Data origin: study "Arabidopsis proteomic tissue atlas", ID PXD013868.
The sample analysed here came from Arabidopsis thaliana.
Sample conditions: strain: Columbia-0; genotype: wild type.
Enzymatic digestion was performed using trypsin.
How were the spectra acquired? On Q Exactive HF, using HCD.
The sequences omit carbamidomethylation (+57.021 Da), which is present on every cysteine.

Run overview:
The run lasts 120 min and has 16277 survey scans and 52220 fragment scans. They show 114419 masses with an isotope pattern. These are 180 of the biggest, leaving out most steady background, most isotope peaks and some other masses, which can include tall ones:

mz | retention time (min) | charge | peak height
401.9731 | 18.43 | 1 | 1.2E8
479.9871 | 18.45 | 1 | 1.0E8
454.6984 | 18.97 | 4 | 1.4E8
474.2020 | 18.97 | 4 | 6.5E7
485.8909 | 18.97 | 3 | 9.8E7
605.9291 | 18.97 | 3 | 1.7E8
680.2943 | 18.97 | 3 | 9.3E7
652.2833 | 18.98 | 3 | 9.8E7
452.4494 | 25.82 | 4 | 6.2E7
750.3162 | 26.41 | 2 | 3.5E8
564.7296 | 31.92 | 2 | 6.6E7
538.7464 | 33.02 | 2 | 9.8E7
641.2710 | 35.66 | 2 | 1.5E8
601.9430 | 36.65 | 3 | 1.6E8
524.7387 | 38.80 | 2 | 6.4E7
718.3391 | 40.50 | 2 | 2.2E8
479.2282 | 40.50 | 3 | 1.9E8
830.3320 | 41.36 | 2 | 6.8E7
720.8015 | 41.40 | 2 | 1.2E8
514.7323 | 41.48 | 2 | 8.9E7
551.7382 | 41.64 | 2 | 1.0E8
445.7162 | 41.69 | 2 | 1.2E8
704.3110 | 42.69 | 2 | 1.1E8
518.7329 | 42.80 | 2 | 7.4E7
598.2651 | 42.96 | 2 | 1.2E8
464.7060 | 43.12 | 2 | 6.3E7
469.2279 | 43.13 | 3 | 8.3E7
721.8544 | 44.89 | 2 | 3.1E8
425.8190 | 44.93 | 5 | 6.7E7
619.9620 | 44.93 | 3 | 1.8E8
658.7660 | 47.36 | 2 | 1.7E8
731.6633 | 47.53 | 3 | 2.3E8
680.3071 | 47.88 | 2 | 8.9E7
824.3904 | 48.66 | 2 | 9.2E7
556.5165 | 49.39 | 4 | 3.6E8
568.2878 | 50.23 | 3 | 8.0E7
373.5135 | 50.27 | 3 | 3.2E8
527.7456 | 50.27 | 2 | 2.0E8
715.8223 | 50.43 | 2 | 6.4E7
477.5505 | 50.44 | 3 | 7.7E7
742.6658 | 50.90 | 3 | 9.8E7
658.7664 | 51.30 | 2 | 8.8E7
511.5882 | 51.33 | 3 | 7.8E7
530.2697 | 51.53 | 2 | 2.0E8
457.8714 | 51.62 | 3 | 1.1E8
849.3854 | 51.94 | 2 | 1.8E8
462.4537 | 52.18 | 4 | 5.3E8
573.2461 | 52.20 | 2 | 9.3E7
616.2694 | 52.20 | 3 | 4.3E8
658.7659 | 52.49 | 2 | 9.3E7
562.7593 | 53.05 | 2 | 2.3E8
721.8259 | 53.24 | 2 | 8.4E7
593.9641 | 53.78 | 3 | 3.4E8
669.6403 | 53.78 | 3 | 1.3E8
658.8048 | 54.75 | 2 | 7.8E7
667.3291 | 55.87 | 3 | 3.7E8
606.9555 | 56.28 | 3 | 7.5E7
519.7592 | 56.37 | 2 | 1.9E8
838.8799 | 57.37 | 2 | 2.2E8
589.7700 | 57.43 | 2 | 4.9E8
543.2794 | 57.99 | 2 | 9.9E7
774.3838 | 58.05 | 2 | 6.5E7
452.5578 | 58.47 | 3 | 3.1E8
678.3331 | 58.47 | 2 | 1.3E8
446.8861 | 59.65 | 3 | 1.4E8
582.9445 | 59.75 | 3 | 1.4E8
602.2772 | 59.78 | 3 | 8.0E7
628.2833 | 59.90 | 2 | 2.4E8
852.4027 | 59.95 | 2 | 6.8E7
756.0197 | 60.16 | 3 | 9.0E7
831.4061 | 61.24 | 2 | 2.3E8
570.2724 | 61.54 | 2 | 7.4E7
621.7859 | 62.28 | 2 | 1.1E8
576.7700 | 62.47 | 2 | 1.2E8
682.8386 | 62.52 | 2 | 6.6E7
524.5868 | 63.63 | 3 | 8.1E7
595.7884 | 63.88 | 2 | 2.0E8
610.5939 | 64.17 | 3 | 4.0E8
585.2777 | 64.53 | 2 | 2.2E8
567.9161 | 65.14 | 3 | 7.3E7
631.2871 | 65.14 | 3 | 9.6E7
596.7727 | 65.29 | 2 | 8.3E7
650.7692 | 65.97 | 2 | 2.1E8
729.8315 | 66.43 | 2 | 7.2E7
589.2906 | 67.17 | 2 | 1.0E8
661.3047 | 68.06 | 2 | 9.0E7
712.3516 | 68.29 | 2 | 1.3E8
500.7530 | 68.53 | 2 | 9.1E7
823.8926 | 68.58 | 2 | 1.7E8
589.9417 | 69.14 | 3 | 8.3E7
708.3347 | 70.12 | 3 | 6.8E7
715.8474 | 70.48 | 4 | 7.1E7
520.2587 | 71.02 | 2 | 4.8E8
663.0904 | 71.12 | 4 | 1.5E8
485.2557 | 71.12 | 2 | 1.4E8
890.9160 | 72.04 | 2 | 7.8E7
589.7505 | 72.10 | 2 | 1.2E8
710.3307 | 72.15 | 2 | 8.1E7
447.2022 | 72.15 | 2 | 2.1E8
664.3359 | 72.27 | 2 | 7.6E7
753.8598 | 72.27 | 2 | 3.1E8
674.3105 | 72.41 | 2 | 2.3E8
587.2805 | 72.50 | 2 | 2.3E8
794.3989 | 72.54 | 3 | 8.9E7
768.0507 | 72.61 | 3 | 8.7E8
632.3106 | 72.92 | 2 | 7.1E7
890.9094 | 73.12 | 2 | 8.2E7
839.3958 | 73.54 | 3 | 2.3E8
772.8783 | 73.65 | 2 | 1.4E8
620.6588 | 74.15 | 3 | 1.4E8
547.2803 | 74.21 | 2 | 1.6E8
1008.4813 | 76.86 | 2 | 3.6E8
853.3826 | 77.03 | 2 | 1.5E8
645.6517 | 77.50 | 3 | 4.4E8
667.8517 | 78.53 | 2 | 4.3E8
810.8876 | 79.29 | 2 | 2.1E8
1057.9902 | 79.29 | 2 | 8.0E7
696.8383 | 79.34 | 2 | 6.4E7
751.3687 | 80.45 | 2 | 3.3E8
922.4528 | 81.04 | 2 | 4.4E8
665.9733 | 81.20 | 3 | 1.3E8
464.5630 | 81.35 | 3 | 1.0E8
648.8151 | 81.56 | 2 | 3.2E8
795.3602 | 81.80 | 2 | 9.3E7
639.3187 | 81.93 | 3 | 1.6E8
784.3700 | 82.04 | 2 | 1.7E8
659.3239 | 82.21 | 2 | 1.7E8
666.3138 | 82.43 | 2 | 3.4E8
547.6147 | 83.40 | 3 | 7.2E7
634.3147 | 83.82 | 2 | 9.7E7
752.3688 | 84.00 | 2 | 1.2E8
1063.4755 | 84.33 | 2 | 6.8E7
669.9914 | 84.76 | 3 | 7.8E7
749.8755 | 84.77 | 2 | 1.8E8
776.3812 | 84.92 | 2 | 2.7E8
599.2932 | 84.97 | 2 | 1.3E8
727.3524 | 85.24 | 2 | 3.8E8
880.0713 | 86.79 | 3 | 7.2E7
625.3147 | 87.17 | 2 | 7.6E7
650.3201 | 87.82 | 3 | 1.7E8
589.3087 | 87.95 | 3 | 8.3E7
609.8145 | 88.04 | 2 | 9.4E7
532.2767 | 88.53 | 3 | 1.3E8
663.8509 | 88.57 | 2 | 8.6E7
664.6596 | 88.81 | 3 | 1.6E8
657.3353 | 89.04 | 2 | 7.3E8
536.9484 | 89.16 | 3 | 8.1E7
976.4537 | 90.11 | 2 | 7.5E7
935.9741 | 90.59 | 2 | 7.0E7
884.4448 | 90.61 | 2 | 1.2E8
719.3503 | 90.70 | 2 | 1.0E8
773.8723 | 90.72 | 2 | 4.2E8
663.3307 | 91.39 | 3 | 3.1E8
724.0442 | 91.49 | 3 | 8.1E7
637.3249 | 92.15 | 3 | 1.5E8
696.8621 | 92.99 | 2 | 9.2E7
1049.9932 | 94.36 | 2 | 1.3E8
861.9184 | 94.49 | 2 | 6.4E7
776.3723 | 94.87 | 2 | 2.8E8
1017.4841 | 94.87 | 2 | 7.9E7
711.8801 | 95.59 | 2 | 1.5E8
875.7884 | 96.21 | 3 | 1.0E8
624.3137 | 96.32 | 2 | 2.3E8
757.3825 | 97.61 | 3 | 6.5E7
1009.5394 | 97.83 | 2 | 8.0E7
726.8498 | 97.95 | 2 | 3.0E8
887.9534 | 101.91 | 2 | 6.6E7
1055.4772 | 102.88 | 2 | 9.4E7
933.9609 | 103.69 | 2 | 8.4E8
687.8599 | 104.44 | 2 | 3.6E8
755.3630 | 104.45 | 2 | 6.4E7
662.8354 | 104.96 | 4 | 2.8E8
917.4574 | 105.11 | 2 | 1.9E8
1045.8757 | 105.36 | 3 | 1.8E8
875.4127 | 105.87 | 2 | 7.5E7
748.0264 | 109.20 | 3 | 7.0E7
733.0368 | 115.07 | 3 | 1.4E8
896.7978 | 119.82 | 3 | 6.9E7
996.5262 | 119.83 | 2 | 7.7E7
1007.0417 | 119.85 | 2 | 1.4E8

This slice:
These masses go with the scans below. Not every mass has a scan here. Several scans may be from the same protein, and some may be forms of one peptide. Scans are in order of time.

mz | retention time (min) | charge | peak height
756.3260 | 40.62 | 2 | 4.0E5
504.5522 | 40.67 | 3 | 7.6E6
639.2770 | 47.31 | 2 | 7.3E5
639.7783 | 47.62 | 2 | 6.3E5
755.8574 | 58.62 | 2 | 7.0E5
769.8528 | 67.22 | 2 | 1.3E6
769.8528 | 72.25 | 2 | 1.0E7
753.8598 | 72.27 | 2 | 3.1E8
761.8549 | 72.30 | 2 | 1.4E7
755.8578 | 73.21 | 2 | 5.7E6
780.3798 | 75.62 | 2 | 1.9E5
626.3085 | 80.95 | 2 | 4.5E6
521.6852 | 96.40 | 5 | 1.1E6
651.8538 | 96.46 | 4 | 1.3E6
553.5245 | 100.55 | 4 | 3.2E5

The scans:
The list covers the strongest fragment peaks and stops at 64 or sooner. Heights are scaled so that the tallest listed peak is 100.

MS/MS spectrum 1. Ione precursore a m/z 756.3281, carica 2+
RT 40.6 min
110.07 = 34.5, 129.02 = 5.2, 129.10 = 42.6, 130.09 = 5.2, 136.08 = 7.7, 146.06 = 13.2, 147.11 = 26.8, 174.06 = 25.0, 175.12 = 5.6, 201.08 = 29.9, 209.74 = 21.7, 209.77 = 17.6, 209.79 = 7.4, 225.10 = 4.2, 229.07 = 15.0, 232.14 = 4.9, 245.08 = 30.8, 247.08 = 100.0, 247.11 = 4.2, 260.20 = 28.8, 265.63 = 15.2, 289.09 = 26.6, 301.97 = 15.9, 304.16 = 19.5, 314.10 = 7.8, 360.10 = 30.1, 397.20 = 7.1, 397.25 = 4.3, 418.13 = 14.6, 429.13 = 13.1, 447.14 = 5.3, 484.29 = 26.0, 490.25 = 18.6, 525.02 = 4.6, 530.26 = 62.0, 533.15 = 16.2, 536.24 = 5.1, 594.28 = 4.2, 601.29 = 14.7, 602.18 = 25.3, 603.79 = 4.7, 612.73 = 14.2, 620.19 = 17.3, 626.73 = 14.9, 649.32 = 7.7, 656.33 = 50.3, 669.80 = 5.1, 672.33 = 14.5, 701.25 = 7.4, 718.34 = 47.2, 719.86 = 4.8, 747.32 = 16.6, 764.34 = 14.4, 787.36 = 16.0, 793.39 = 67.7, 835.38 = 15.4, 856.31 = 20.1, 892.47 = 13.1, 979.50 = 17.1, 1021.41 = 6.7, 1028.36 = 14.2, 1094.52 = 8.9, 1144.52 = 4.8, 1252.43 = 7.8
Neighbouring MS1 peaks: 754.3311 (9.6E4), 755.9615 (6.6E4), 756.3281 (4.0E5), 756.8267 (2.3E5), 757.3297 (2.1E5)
Peak labels: y1 = 147.11 | y2 = 260.20 | y3 = 397.25 | y4 = 484.29 | y6 = 656.33 | y7 = 793.39 | y7 2+ = 397.20 | y8 = 892.47 | y9 = 979.50 | y9 2+ = 490.25 | y10 = 1094.52 | y12 2+ = 669.80 | b1 = 174.06 | b2 = 289.09 | b3 = 418.13 | b4 = 533.15 | b5 = 620.19 | b7 = 856.31 | b9 = 1028.36 | b11 = 1252.43 | b11 2+ = 626.73 | y1-H2O = 129.10 | y1-NH3 = 130.09 | b5-H2O = 602.18 | b6-H2O = 701.25 | a1 = 146.06 | precursor-H2O 2+ = 747.32 | int SH = 225.10 | int DE = 245.08 | int DED = 360.10 | int DEDS = 447.14 | imm(H) = 110.07
Rank 1: (+42.01)-MDEDSVHGDSHLK
Match probability: 99%
Close rivals: nothing close

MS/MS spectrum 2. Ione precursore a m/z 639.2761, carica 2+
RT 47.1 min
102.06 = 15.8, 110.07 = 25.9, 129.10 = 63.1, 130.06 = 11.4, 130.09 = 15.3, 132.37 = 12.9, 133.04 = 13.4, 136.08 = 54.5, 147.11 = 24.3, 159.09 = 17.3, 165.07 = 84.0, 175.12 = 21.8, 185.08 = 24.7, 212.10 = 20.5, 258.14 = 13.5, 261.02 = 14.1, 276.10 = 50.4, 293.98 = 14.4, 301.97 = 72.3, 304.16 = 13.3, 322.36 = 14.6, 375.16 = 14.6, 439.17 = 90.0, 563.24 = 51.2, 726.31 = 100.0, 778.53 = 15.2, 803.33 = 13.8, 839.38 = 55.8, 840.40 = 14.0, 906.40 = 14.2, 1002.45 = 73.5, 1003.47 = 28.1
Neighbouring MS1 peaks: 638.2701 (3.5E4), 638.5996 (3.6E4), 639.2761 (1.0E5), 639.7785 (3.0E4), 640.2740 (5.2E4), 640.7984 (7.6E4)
Peak labels: y1 = 175.12 | y5 = 563.24 | y6 = 726.31 | y7 = 839.38 | y8 = 1002.45 | b2 = 276.10 | b3 = 439.17 | b2-CH4SO = 212.10 | b3-CH4SO = 375.16 | imm(E) = 102.06 | imm(Y) = 136.08
Rank 1: M(+15.99)QYLYDESGR
Match probability: 99%
Close rivals: nothing close

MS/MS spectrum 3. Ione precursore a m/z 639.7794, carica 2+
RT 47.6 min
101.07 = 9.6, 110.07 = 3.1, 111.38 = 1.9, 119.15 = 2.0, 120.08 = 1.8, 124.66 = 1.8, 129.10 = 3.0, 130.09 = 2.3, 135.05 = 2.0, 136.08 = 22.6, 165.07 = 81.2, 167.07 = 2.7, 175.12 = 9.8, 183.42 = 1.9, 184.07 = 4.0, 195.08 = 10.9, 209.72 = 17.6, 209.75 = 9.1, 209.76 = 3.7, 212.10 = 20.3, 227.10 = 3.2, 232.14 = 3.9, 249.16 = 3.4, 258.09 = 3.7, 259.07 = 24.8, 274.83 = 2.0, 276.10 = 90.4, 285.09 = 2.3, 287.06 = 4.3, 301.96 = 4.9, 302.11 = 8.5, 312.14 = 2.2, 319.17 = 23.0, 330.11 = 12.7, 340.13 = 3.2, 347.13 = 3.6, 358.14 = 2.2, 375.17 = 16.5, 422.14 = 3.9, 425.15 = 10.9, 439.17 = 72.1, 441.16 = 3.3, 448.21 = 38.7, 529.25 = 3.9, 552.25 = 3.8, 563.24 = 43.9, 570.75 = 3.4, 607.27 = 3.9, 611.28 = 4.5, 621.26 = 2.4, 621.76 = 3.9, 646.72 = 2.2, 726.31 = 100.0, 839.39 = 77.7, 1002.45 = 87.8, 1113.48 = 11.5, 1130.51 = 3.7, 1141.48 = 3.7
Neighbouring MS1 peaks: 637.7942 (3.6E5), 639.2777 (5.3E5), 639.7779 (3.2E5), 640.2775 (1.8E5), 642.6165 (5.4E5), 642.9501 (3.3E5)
Peak labels: y1 = 175.12 | y2 = 232.14 | y3 = 319.17 | y4 = 448.21 | y5 = 563.24 | y6 = 726.31 | y7 = 839.39 | y8 = 1002.45 | y9 = 1130.51 | b2 = 276.10 | b3 = 439.17 | b4 = 552.25 | y9-NH3 = 1113.48 | b2-CH4SO = 212.10 | b2-H2O = 258.09 | b2-NH3 = 259.07 | b3-CH4SO = 375.17 | b3-NH3 = 422.14 | precursor-CH4SO 2+ = 607.27 | imm(Q) = 101.07 | imm(Y) = 136.08
Rank 1: M(+15.99)QYLYDESGR selected as M+1
Match probability: 99%
Close rivals: nothing close

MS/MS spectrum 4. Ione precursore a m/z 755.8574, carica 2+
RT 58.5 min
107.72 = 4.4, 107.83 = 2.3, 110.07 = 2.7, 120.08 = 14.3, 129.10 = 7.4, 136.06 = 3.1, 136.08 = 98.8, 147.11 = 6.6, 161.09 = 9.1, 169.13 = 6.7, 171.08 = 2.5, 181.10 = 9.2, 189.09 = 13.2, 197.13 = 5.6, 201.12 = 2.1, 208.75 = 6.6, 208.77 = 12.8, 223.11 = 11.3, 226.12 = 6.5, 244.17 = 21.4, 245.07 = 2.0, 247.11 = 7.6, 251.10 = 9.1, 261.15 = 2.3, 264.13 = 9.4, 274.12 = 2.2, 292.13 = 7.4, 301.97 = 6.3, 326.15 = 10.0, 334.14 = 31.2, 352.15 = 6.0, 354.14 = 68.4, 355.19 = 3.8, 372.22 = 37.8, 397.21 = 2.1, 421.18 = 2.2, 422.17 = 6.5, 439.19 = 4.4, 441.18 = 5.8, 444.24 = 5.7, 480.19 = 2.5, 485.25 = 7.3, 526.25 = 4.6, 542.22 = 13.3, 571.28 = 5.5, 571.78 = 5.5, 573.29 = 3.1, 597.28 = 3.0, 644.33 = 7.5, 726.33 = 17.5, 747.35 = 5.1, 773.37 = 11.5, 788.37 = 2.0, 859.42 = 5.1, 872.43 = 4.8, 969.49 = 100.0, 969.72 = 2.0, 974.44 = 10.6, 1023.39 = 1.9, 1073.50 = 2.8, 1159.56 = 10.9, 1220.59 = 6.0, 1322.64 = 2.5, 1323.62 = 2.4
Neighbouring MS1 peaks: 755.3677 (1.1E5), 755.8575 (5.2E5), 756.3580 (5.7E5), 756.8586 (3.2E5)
Peak labels: y1 = 147.11 | y2 = 244.17 | y4 = 444.24 | y5 = 573.29 | y6 = 644.33 | y7 = 773.37 | y8 = 872.43 | y9 = 969.49 | y9 2+ = 485.25 | y10 = 1159.56 | y11 = 1322.64 | b2 = 189.09 | b3 = 352.15 | b4 = 542.22 | y1-H2O = 129.10 | y3-H2O = 355.19 | y10-H2O 2+ = 571.28 | y10-NH3 2+ = 571.78 | b2-H2O = 171.08 | b3-H2O = 334.14 | a2 = 161.09 | precursor-NH3 2+ = 747.35 | int PV-CO = 169.13 | int PV = 197.13 | int SY-CO = 223.11 | int SY = 251.10 | int YW(+3.99)-CO = 326.15 | int YW(+3.99) = 354.14 | int PVEA = 397.21 | int SYW(+3.99) = 441.18 | int PVEAE = 526.25 | int PVEAEA = 597.28 | imm(Y) = 136.08
Rank 1: TSYW(+3.99)PVEAEAEPK
Match probability: 90%
Close rivals: nothing close

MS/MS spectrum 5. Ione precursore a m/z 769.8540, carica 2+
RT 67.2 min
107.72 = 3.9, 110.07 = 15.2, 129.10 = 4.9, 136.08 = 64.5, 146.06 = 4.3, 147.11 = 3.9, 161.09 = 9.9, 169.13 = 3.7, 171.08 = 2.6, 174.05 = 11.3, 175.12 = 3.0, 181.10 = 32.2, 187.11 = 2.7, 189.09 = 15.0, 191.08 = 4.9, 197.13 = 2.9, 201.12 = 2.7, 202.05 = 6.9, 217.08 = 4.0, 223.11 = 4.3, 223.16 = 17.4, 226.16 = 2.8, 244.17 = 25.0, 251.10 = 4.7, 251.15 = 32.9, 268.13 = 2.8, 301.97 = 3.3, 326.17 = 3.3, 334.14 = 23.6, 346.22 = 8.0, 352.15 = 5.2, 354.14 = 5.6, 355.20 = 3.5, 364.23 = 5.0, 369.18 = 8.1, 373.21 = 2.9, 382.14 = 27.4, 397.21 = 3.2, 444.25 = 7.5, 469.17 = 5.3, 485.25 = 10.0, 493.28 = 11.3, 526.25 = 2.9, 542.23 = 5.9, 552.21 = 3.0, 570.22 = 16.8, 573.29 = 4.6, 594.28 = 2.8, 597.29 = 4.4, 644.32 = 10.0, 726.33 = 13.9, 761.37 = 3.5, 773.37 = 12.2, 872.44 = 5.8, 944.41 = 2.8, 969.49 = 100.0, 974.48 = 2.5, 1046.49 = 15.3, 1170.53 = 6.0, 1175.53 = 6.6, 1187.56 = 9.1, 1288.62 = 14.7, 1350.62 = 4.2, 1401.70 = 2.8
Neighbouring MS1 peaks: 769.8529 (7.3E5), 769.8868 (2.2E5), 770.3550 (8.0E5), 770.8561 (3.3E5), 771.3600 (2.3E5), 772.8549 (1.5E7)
Compared with scan 4, this peptide measures about 27.99 Da heavier. Shared peaks include that scan's y2, y4, y5, y6, y7, y8, y9 and y9 2+. Moved by the same mass: that scan's b4 to 570.22, y10 to 1187.56, y11 to 1350.62.
Peak labels: y1 = 147.11 | y2 = 244.17 | y3 = 373.21 | y4 = 444.25 | y5 = 573.29 | y6 = 644.32 | y7 = 773.37 | y8 = 872.44 | y9 = 969.49 | y9 2+ = 485.25 | y10 = 1187.56 | y10 2+ = 594.28 | y11 = 1350.62 | b2 = 189.09 | b3 = 352.15 | b4 = 570.22 | y1-H2O = 129.10 | y2-H2O = 226.16 | y3-H2O = 355.20 | y10-NH3 = 1170.53 | b2-H2O = 171.08 | b3-H2O = 334.14 | b4-H2O = 552.21 | a2 = 161.09 | a4 = 542.23 | int PV-CO = 169.13 | int PV = 197.13 | int SY-CO = 223.11 | int SY = 251.10 | int PVE = 326.17 | int YW(+31.99)-CO = 354.14 | int YW(+31.99) = 382.14 | int PVEA = 397.21 | int SYW(+31.99) = 469.17 | int PVEAE = 526.25 | int PVEAEA = 597.29 | imm(Y) = 136.08
Rank 1: TSYW(+31.99)PVEAEAEPK
Match probability: 90%
Close rivals: nothing close

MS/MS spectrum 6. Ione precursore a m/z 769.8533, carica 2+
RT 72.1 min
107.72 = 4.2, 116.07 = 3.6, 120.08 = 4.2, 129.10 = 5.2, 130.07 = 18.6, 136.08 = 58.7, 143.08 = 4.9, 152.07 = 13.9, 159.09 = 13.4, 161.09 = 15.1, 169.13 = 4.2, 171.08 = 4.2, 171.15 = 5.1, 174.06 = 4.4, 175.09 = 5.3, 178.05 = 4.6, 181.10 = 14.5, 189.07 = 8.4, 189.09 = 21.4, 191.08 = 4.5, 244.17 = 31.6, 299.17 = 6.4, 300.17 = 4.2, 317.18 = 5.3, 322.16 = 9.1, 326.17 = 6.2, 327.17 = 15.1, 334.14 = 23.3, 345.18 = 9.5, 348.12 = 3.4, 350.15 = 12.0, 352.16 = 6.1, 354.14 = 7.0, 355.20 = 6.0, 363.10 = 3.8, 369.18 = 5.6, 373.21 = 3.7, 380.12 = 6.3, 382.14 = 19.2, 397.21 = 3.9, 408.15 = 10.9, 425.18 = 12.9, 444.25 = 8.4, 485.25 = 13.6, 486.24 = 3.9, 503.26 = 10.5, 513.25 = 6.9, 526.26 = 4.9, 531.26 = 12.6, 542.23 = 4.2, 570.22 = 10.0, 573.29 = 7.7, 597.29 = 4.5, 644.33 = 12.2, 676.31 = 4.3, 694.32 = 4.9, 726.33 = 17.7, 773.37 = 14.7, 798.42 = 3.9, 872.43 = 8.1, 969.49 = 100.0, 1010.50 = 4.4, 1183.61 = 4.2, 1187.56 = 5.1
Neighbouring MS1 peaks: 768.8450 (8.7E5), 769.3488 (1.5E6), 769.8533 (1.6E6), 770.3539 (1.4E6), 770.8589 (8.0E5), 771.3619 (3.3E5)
Same precursor as scan 5, but 5 min later. Shared peaks include that scan's y4, y5, y6, y7, y8, y9, y9 2+ and y10.
Peak labels: y2 = 244.17 | y3 = 373.21 | y4 = 444.25 | y5 = 573.29 | y6 = 644.33 | y7 = 773.37 | y8 = 872.43 | y9 = 969.49 | y9 2+ = 485.25 | y10 = 1187.56 | b2 = 189.09 | b4 = 570.22 | y1-H2O = 129.10 | y3-H2O = 355.20 | b2-H2O = 171.08 | b3-H2O = 334.14 | a2 = 161.09 | a4 = 542.23 | int PVE = 326.17 | int YW(+31.99)-CO = 354.14 | int YW(+31.99) = 382.14 | int PVEA = 397.21 | int PVEAEA = 597.29 | imm(Y) = 136.08 | imm(W) = 159.09
Rank 1: TSYW(+31.99)PVEAEAEPK
Match probability: 90%
Close rivals: nothing close

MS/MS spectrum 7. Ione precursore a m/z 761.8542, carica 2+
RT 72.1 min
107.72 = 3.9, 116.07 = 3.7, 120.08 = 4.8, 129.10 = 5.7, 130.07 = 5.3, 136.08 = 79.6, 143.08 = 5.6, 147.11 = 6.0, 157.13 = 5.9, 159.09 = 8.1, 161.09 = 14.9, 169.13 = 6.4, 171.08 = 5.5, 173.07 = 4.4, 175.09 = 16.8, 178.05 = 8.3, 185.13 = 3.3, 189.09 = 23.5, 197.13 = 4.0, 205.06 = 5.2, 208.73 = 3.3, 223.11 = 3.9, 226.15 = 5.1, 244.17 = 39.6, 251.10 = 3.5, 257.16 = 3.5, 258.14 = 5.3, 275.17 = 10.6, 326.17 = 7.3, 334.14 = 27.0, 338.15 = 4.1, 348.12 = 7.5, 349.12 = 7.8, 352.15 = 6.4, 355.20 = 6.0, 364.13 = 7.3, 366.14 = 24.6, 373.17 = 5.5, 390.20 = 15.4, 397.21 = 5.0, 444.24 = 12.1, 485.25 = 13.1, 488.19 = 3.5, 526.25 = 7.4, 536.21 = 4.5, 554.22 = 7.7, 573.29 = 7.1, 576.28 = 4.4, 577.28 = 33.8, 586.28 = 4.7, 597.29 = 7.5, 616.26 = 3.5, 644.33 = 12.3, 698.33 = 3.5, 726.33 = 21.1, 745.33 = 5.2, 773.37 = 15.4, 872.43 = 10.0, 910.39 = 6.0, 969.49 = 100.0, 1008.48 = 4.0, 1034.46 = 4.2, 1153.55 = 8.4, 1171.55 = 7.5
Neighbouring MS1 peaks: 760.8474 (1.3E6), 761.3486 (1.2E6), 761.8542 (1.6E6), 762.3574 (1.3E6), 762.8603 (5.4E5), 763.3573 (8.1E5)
Against scan 4, this peptide measures about 11.99 Da heavier. Shared peaks include scan 4's y2, y4, y5, y6, y7, y8, y9 and y9 2+. Moved by the same mass: that scan's b4 to 554.22, y10 to 1171.55.
Peak labels: y1 = 147.11 | y2 = 244.17 | y4 = 444.24 | y5 = 573.29 | y6 = 644.33 | y7 = 773.37 | y8 = 872.43 | y9 = 969.49 | y9 2+ = 485.25 | y10 = 1171.55 | y10 2+ = 586.28 | b2 = 189.09 | b3 = 352.15 | b4 = 554.22 | y1-H2O = 129.10 | y2-H2O = 226.15 | y3-H2O = 355.20 | y10-H2O = 1153.55 | y10-H2O 2+ = 577.28 | b2-H2O = 171.08 | b3-H2O = 334.14 | b4-H2O = 536.21 | a2 = 161.09 | int PV-CO = 169.13 | int PV = 197.13 | int SY-CO = 223.11 | int SY = 251.10 | int PVE = 326.17 | int YW(+15.99)-CO = 338.15 | int YW(+15.99) = 366.14 | int PVEA = 397.21 | int PVEAE = 526.25 | int PVEAEA = 597.29 | imm(Y) = 136.08 | imm(W) = 159.09
Rank 1: TSYW(+15.99)PVEAEAEPK
Match probability: 75%
Close rivals: nothing close

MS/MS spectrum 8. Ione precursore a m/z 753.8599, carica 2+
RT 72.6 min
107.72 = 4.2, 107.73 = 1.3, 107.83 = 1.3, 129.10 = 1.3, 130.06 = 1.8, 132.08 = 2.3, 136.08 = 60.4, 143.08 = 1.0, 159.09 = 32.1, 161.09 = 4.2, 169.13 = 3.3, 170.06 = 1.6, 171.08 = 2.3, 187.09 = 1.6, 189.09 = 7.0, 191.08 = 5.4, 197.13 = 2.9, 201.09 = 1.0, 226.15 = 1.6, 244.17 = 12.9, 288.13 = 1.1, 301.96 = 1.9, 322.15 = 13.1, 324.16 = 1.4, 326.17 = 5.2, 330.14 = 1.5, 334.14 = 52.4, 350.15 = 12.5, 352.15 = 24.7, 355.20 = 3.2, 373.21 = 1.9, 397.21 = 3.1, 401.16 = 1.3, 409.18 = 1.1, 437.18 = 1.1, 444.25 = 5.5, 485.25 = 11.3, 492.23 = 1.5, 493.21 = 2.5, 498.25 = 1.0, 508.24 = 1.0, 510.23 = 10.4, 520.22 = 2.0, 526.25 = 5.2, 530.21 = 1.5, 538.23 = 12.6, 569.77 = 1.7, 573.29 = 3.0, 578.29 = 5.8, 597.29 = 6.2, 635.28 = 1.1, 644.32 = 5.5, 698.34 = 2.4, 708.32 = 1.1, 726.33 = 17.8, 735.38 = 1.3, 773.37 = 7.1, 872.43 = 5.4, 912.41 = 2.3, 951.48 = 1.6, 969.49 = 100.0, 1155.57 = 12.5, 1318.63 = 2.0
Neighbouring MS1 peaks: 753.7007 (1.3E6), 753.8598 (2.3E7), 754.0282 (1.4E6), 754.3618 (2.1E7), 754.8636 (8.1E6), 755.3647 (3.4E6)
Against scan 4, the neutral mass is about 3.99 Da lighter. Shared peaks include that scan's y2, y4, y5, y6, y7, y8, y9 and y9 2+. Shifted by that mass: scan 4's b4 to 538.23, y10 to 1155.57, y11 to 1318.63.
Peak labels: y2 = 244.17 | y3 = 373.21 | y4 = 444.25 | y5 = 573.29 | y6 = 644.32 | y7 = 773.37 | y8 = 872.43 | y9 = 969.49 | y9 2+ = 485.25 | y10 = 1155.57 | y10 2+ = 578.29 | y11 = 1318.63 | b2 = 189.09 | b3 = 352.15 | b4 = 538.23 | b5 = 635.28 | y1-H2O = 129.10 | y2-H2O = 226.15 | y3-H2O = 355.20 | y9-H2O = 951.48 | y10-NH3 2+ = 569.77 | b2-H2O = 171.08 | b3-H2O = 334.14 | b4-H2O = 520.22 | a2 = 161.09 | a3 = 324.16 | a4 = 510.23 | int PV-CO = 169.13 | int PV = 197.13 | int EA = 201.09 | int YW-CO = 322.15 | int PVE = 326.17 | int YW = 350.15 | int PVEA = 397.21 | int EAEA = 401.16 | int SYW = 437.18 | int PVEAE = 526.25 | int PVEAEA = 597.29 | imm(Y) = 136.08 | imm(W) = 159.09
Rank 1: TSYWPVEAEAEPK
Match probability: 99%
Close rivals: nothing close

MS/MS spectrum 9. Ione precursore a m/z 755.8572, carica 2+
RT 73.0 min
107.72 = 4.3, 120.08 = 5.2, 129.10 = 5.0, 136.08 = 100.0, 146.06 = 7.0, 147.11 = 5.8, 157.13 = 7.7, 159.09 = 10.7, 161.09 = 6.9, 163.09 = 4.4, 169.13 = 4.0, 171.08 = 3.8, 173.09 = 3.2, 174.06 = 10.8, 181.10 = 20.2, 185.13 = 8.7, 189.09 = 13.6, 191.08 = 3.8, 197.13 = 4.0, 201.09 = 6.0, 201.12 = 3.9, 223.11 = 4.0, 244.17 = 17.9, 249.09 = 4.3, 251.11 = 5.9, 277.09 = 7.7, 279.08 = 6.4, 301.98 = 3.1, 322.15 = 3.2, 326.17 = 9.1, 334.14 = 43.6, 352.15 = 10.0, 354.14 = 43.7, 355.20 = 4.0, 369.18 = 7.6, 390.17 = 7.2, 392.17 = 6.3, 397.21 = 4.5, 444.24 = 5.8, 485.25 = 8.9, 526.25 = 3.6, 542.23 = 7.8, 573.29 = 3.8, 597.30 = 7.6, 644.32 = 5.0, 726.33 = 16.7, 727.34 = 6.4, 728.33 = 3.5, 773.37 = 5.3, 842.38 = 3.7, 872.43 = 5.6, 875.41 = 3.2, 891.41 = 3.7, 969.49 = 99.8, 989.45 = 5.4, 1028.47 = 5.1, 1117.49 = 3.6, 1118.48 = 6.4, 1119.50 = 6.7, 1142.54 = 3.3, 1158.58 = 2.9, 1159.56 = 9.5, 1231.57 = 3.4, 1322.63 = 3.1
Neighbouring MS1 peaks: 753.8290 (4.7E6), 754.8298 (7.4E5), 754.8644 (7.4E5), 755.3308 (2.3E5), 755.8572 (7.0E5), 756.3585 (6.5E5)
Same precursor as scan 4, but 14 min later. Shared peaks include that scan's y5, y6, y7, y8, y9, y9 2+, y10 and y11.
Peak labels: y1 = 147.11 | y2 = 244.17 | y4 = 444.24 | y5 = 573.29 | y6 = 644.32 | y7 = 773.37 | y8 = 872.43 | y9 = 969.49 | y9 2+ = 485.25 | y10 = 1159.56 | y11 = 1322.63 | b2 = 189.09 | b3 = 352.15 | b4 = 542.23 | y1-H2O = 129.10 | y3-H2O = 355.20 | y10-NH3 = 1142.54 | b2-H2O = 171.08 | b3-H2O = 334.14 | a2 = 161.09 | int PV-CO = 169.13 | int EA-CO = 173.09 | int PV = 197.13 | int EA = 201.09 | int PVE = 326.17 | int YW(+3.99) = 354.14 | int PVEA = 397.21 | int PVEAE = 526.25 | imm(Y) = 136.08 | imm(W) = 159.09
Rank 1: TSYW(+3.99)PVEAEAEPK
Match probability: 90%
Close rivals: nothing close

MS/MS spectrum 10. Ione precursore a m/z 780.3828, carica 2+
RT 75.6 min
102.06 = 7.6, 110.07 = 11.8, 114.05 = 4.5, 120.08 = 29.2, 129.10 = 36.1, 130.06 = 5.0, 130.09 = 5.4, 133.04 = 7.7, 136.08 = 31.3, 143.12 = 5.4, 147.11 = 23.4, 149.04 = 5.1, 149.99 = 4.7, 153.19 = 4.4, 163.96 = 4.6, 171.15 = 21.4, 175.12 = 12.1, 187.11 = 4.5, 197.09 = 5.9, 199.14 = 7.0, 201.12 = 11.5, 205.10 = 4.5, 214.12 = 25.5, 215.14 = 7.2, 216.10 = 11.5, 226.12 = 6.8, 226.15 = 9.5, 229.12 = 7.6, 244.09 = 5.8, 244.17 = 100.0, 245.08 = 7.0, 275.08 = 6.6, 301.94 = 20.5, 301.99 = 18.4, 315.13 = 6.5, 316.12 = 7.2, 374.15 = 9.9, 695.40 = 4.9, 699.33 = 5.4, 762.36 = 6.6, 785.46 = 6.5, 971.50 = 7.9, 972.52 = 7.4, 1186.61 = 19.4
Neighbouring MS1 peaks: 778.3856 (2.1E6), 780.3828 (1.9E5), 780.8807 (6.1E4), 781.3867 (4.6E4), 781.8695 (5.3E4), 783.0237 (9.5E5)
Peak labels: y1 = 147.11 | y2 = 244.17 | y10 = 1186.61 | b2 = 214.12 | b3 = 374.15 | y1-H2O = 129.10 | y1-NH3 = 130.09 | y2-H2O = 226.15 | b2-NH3 = 197.09 | imm(E) = 102.06 | imm(C(cam)) = 133.04
Rank 1: VNCSQWEEIAVPK
Match probability: 90%
Close rivals: nothing close

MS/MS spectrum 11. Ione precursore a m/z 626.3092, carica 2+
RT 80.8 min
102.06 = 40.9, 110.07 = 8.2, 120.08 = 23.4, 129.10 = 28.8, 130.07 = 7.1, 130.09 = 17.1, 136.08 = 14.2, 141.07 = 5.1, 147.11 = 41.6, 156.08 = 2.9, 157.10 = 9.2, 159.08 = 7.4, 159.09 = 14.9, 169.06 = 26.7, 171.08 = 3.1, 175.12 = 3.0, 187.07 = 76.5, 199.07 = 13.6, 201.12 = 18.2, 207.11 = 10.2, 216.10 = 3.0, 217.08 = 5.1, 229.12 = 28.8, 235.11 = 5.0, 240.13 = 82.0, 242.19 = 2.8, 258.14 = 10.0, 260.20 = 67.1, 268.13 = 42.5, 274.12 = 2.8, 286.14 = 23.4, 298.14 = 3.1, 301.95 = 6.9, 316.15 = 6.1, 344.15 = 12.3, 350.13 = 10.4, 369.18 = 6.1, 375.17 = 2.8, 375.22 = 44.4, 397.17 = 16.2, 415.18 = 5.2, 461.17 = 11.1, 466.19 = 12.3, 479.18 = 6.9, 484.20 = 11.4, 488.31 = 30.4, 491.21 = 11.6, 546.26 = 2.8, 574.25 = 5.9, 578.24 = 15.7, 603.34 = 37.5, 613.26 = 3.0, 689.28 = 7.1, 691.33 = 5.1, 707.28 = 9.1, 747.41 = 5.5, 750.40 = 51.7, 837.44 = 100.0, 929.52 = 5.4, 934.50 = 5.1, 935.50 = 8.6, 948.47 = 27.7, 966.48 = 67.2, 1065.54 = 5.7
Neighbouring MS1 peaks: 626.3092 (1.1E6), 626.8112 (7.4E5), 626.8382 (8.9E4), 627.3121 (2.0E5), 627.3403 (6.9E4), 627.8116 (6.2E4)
Peak labels: y1 = 147.11 | y2 = 260.20 | y3 = 375.22 | y4 = 488.31 | y5 = 603.34 | y6 = 750.40 | y7 = 837.44 | y8 = 966.48 | y9 = 1065.54 | b2 = 187.07 | b3 = 286.14 | y1-H2O = 129.10 | y1-NH3 = 130.09 | y2-H2O = 242.19 | y8-H2O = 948.47 | b2-H2O = 169.06 | b3-H2O = 268.13 | b4-H2O = 397.17 | b5-H2O = 484.20 | a1 = 102.06 | a2 = 159.08 | a3 = 258.14 | int GV = 157.10 | int ES-H2O = 199.07 | int VE-CO = 201.12 | int SF-CO = 207.11 | int ES = 217.08 | int VE = 229.12 | int SF = 235.11 | int VES-H2O = 298.14 | int VES = 316.15 | int DID = 344.15 | int SFD = 350.13 | int ESFD = 479.18 | int FDID = 491.21 | imm(F) = 120.08
Rank 1: EGVESFDIDIK
Match probability: 99%
Close rivals: nothing close

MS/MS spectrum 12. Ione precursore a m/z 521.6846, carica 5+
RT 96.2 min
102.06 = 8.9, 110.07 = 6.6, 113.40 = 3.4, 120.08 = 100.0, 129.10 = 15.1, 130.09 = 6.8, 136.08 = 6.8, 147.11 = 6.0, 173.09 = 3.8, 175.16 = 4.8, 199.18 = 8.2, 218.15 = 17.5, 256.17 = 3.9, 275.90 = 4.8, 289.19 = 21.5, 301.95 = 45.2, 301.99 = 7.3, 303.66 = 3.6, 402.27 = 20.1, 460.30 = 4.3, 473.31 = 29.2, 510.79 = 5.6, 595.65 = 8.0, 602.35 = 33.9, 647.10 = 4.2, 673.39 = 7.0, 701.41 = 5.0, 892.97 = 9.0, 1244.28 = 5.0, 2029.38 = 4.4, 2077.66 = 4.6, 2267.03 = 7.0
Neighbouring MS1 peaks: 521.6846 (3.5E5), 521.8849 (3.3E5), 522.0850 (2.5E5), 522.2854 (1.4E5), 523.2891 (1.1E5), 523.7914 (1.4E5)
Peak labels: y1 = 147.11 | y2 = 218.15 | y3 = 289.19 | y4 = 402.27 | y5 = 473.31 | y6 = 602.35 | y7 = 673.39 | b16 2+ = 892.97 | b16 3+ = 595.65 | y1-H2O = 129.10 | y1-NH3 = 130.09 | a2 = 199.18 | int AT = 173.09 | int ALA = 256.17 | imm(E) = 102.06 | imm(H) = 110.07 | imm(F) = 120.08 | imm(Y) = 136.08
Rank 1: LLQHATTIYLHHAIGDFAEALAAK
Match probability: 90%
Close rivals: nothing close

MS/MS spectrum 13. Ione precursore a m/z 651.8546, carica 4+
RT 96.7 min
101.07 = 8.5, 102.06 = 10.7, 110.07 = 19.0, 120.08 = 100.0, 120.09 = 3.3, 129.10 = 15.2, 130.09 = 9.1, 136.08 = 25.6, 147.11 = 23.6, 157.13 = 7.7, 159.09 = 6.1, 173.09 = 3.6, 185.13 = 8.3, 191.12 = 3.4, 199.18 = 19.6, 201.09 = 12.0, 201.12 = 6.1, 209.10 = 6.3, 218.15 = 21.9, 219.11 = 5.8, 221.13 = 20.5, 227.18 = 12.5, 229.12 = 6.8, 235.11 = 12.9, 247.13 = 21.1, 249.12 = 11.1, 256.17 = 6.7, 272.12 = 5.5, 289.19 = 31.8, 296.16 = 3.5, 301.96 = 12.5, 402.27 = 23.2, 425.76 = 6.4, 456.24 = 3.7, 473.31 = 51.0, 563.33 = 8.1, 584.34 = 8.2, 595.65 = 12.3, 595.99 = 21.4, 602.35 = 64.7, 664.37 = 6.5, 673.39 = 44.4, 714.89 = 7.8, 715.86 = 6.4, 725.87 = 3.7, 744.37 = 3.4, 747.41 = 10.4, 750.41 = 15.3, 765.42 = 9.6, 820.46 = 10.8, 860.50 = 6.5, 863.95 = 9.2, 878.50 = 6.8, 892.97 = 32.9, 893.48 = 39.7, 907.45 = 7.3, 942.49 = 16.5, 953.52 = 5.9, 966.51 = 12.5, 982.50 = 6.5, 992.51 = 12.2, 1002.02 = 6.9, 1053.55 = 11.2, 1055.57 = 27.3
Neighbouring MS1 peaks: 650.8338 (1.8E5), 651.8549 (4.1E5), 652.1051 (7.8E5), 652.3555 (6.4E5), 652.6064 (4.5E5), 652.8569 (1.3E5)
The same neutral mass as scan 12, in a different charge state and at about the same time. Recurring here: scan 12's b16 3+, y1, y2, y3, y4, y5, y6 and y7.
Peak labels: y1 = 147.11 | y2 = 218.15 | y3 = 289.19 | y4 = 402.27 | y5 = 473.31 | y6 = 602.35 | y7 = 673.39 | y8 = 820.46 | y10 = 992.51 | y14 2+ = 725.87 | y16 2+ = 863.95 | b2 = 227.18 | b5 = 563.33 | b6 = 664.37 | b7 = 765.42 | b8 = 878.50 | b12 2+ = 714.89 | b13 2+ = 750.41 | b16 2+ = 892.97 | b16 3+ = 595.65 | b17 2+ = 966.51 | b18 2+ = 1002.02 | y1-H2O = 129.10 | y1-NH3 = 130.09 | y2-NH3 = 201.12 | y6-H2O = 584.34 | b7-H2O = 747.41 | b8-H2O = 860.50 | a2 = 199.18 | int AI-CO = 157.13 | int AT = 173.09 | int AI = 185.13 | int FA-CO = 191.12 | int AE = 201.09 | int HA = 209.10 | int FA = 219.11 | int ALA = 256.17 | int AEA = 272.12 | imm(Q) = 101.07 | imm(E) = 102.06 | imm(H) = 110.07 | imm(F) = 120.08 | imm(Y) = 136.08 | b16 3+ M+1 = 595.99 | b16 2+ M+1 = 893.48
Rank 1: LLQHATTIYLHHAIGDFAEALAAK
Match probability: 99%
Close rivals: nothing close

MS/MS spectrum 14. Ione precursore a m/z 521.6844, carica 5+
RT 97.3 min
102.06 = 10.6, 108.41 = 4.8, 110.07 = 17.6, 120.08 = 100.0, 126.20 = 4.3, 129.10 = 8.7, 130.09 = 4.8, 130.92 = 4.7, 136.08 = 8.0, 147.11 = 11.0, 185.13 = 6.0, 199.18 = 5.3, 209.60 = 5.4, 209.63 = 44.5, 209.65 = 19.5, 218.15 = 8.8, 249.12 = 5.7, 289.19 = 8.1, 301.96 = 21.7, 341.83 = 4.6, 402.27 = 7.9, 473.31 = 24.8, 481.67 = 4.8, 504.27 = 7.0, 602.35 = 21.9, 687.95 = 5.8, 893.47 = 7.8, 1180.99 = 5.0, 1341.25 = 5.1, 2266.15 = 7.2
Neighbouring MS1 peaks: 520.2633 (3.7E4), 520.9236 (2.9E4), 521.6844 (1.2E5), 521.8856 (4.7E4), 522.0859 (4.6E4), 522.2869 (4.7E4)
The same precursor as scan 12. The peaks in common include that scan's y1, y2, y3, y4, y5 and y6.
Peak labels: y1 = 147.11 | y2 = 218.15 | y3 = 289.19 | y4 = 402.27 | y5 = 473.31 | y6 = 602.35 | y1-H2O = 129.10 | y1-NH3 = 130.09 | a2 = 199.18 | int AI = 185.13 | imm(E) = 102.06 | imm(H) = 110.07 | imm(F) = 120.08 | imm(Y) = 136.08
Rank 1: LLQHATTIYLHHAIGDFAEALAAK
Match probability: 90%
Close rivals: nothing close

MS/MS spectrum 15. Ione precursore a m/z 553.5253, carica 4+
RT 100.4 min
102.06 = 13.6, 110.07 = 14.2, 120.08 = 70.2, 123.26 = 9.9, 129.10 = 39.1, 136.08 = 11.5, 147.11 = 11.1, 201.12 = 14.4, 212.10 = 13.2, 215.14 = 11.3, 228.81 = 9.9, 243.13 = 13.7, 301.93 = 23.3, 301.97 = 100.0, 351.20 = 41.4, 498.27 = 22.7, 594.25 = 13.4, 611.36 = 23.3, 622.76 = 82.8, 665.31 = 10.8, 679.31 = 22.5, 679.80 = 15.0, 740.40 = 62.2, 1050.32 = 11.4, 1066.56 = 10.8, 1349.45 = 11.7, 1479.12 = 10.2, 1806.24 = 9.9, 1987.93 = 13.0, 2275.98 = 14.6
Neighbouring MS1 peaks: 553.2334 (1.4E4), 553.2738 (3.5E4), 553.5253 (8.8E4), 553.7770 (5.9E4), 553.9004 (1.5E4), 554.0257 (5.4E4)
Peak labels: y1 = 147.11 | y3 = 351.20 | y4 = 498.27 | y5 = 611.36 | y6 = 740.40 | b10 2+ = 594.25 | b11 2+ = 622.76 | b12 2+ = 679.31 | y1-H2O = 129.10 | int IE-CO = 215.14 | int IE = 243.13 | imm(E) = 102.06 | imm(H) = 110.07 | imm(F) = 120.08
Rank 1: RGFVEAHCDDGLIEIFGFK selected as M+1
Match probability: 90%
Close rivals: nothing close

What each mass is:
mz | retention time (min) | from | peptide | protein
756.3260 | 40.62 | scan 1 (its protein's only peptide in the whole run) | (+42.01)-MDEDSVHGDSHLK | Reticulon-like protein (A0A7G2EH36) (rests on one peptide)
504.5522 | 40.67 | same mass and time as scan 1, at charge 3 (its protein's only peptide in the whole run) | (+42.01)-MDEDSVHGDSHLK | Reticulon-like protein (A0A7G2EH36) (rests on one peptide)
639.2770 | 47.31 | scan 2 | M(+15.99)QYLYDESGR | AGT2
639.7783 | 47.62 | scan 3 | M(+15.99)QYLYDESGR selected as M+1 | AGT2
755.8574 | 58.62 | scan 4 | TSYW(+3.99)PVEAEAEPK | CCH
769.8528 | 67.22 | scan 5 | TSYW(+31.99)PVEAEAEPK | CCH
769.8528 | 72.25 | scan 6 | TSYW(+31.99)PVEAEAEPK | CCH
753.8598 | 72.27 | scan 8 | TSYWPVEAEAEPK | CCH
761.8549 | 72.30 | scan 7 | TSYW(+15.99)PVEAEAEPK (uncertain) | CCH, if the peptide is right
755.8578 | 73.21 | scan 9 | TSYW(+3.99)PVEAEAEPK | CCH
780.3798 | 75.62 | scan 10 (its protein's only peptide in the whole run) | VNCSQWEEIAVPK | DGK3 (rests on one peptide)
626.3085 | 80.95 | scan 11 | EGVESFDIDIK | CCH
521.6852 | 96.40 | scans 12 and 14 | LLQHATTIYLHHAIGDFAEALAAK | AGT2
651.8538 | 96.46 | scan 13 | LLQHATTIYLHHAIGDFAEALAAK | AGT2
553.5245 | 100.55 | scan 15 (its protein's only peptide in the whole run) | RGFVEAHCDDGLIEIFGFK selected as M+1 | DGK3 (rests on one peptide)

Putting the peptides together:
- Scans 2, 3, 12, 13 and 14: 2 peptides of Alanine--glyoxylate aminotransferase 2 homolog 1, mitochondrial (AGT2, Q940M2). These scans cover residues 86-95 and 126-149 of its 476 residues.
- Scans 4, 5, 6, 8, 9 and 11: 2 peptides of Copper transport protein CCH (CCH, O82089). These scans cover residues 28-38 and 64-76 of its 121 residues. Scan 7 may belong here too.
- Scans 10 and 15: 2 peptides of Diacylglycerol kinase 3 (DGK3, Q8VZG1). These scans cover residues 355-367 and 398-416 of its 488 residues.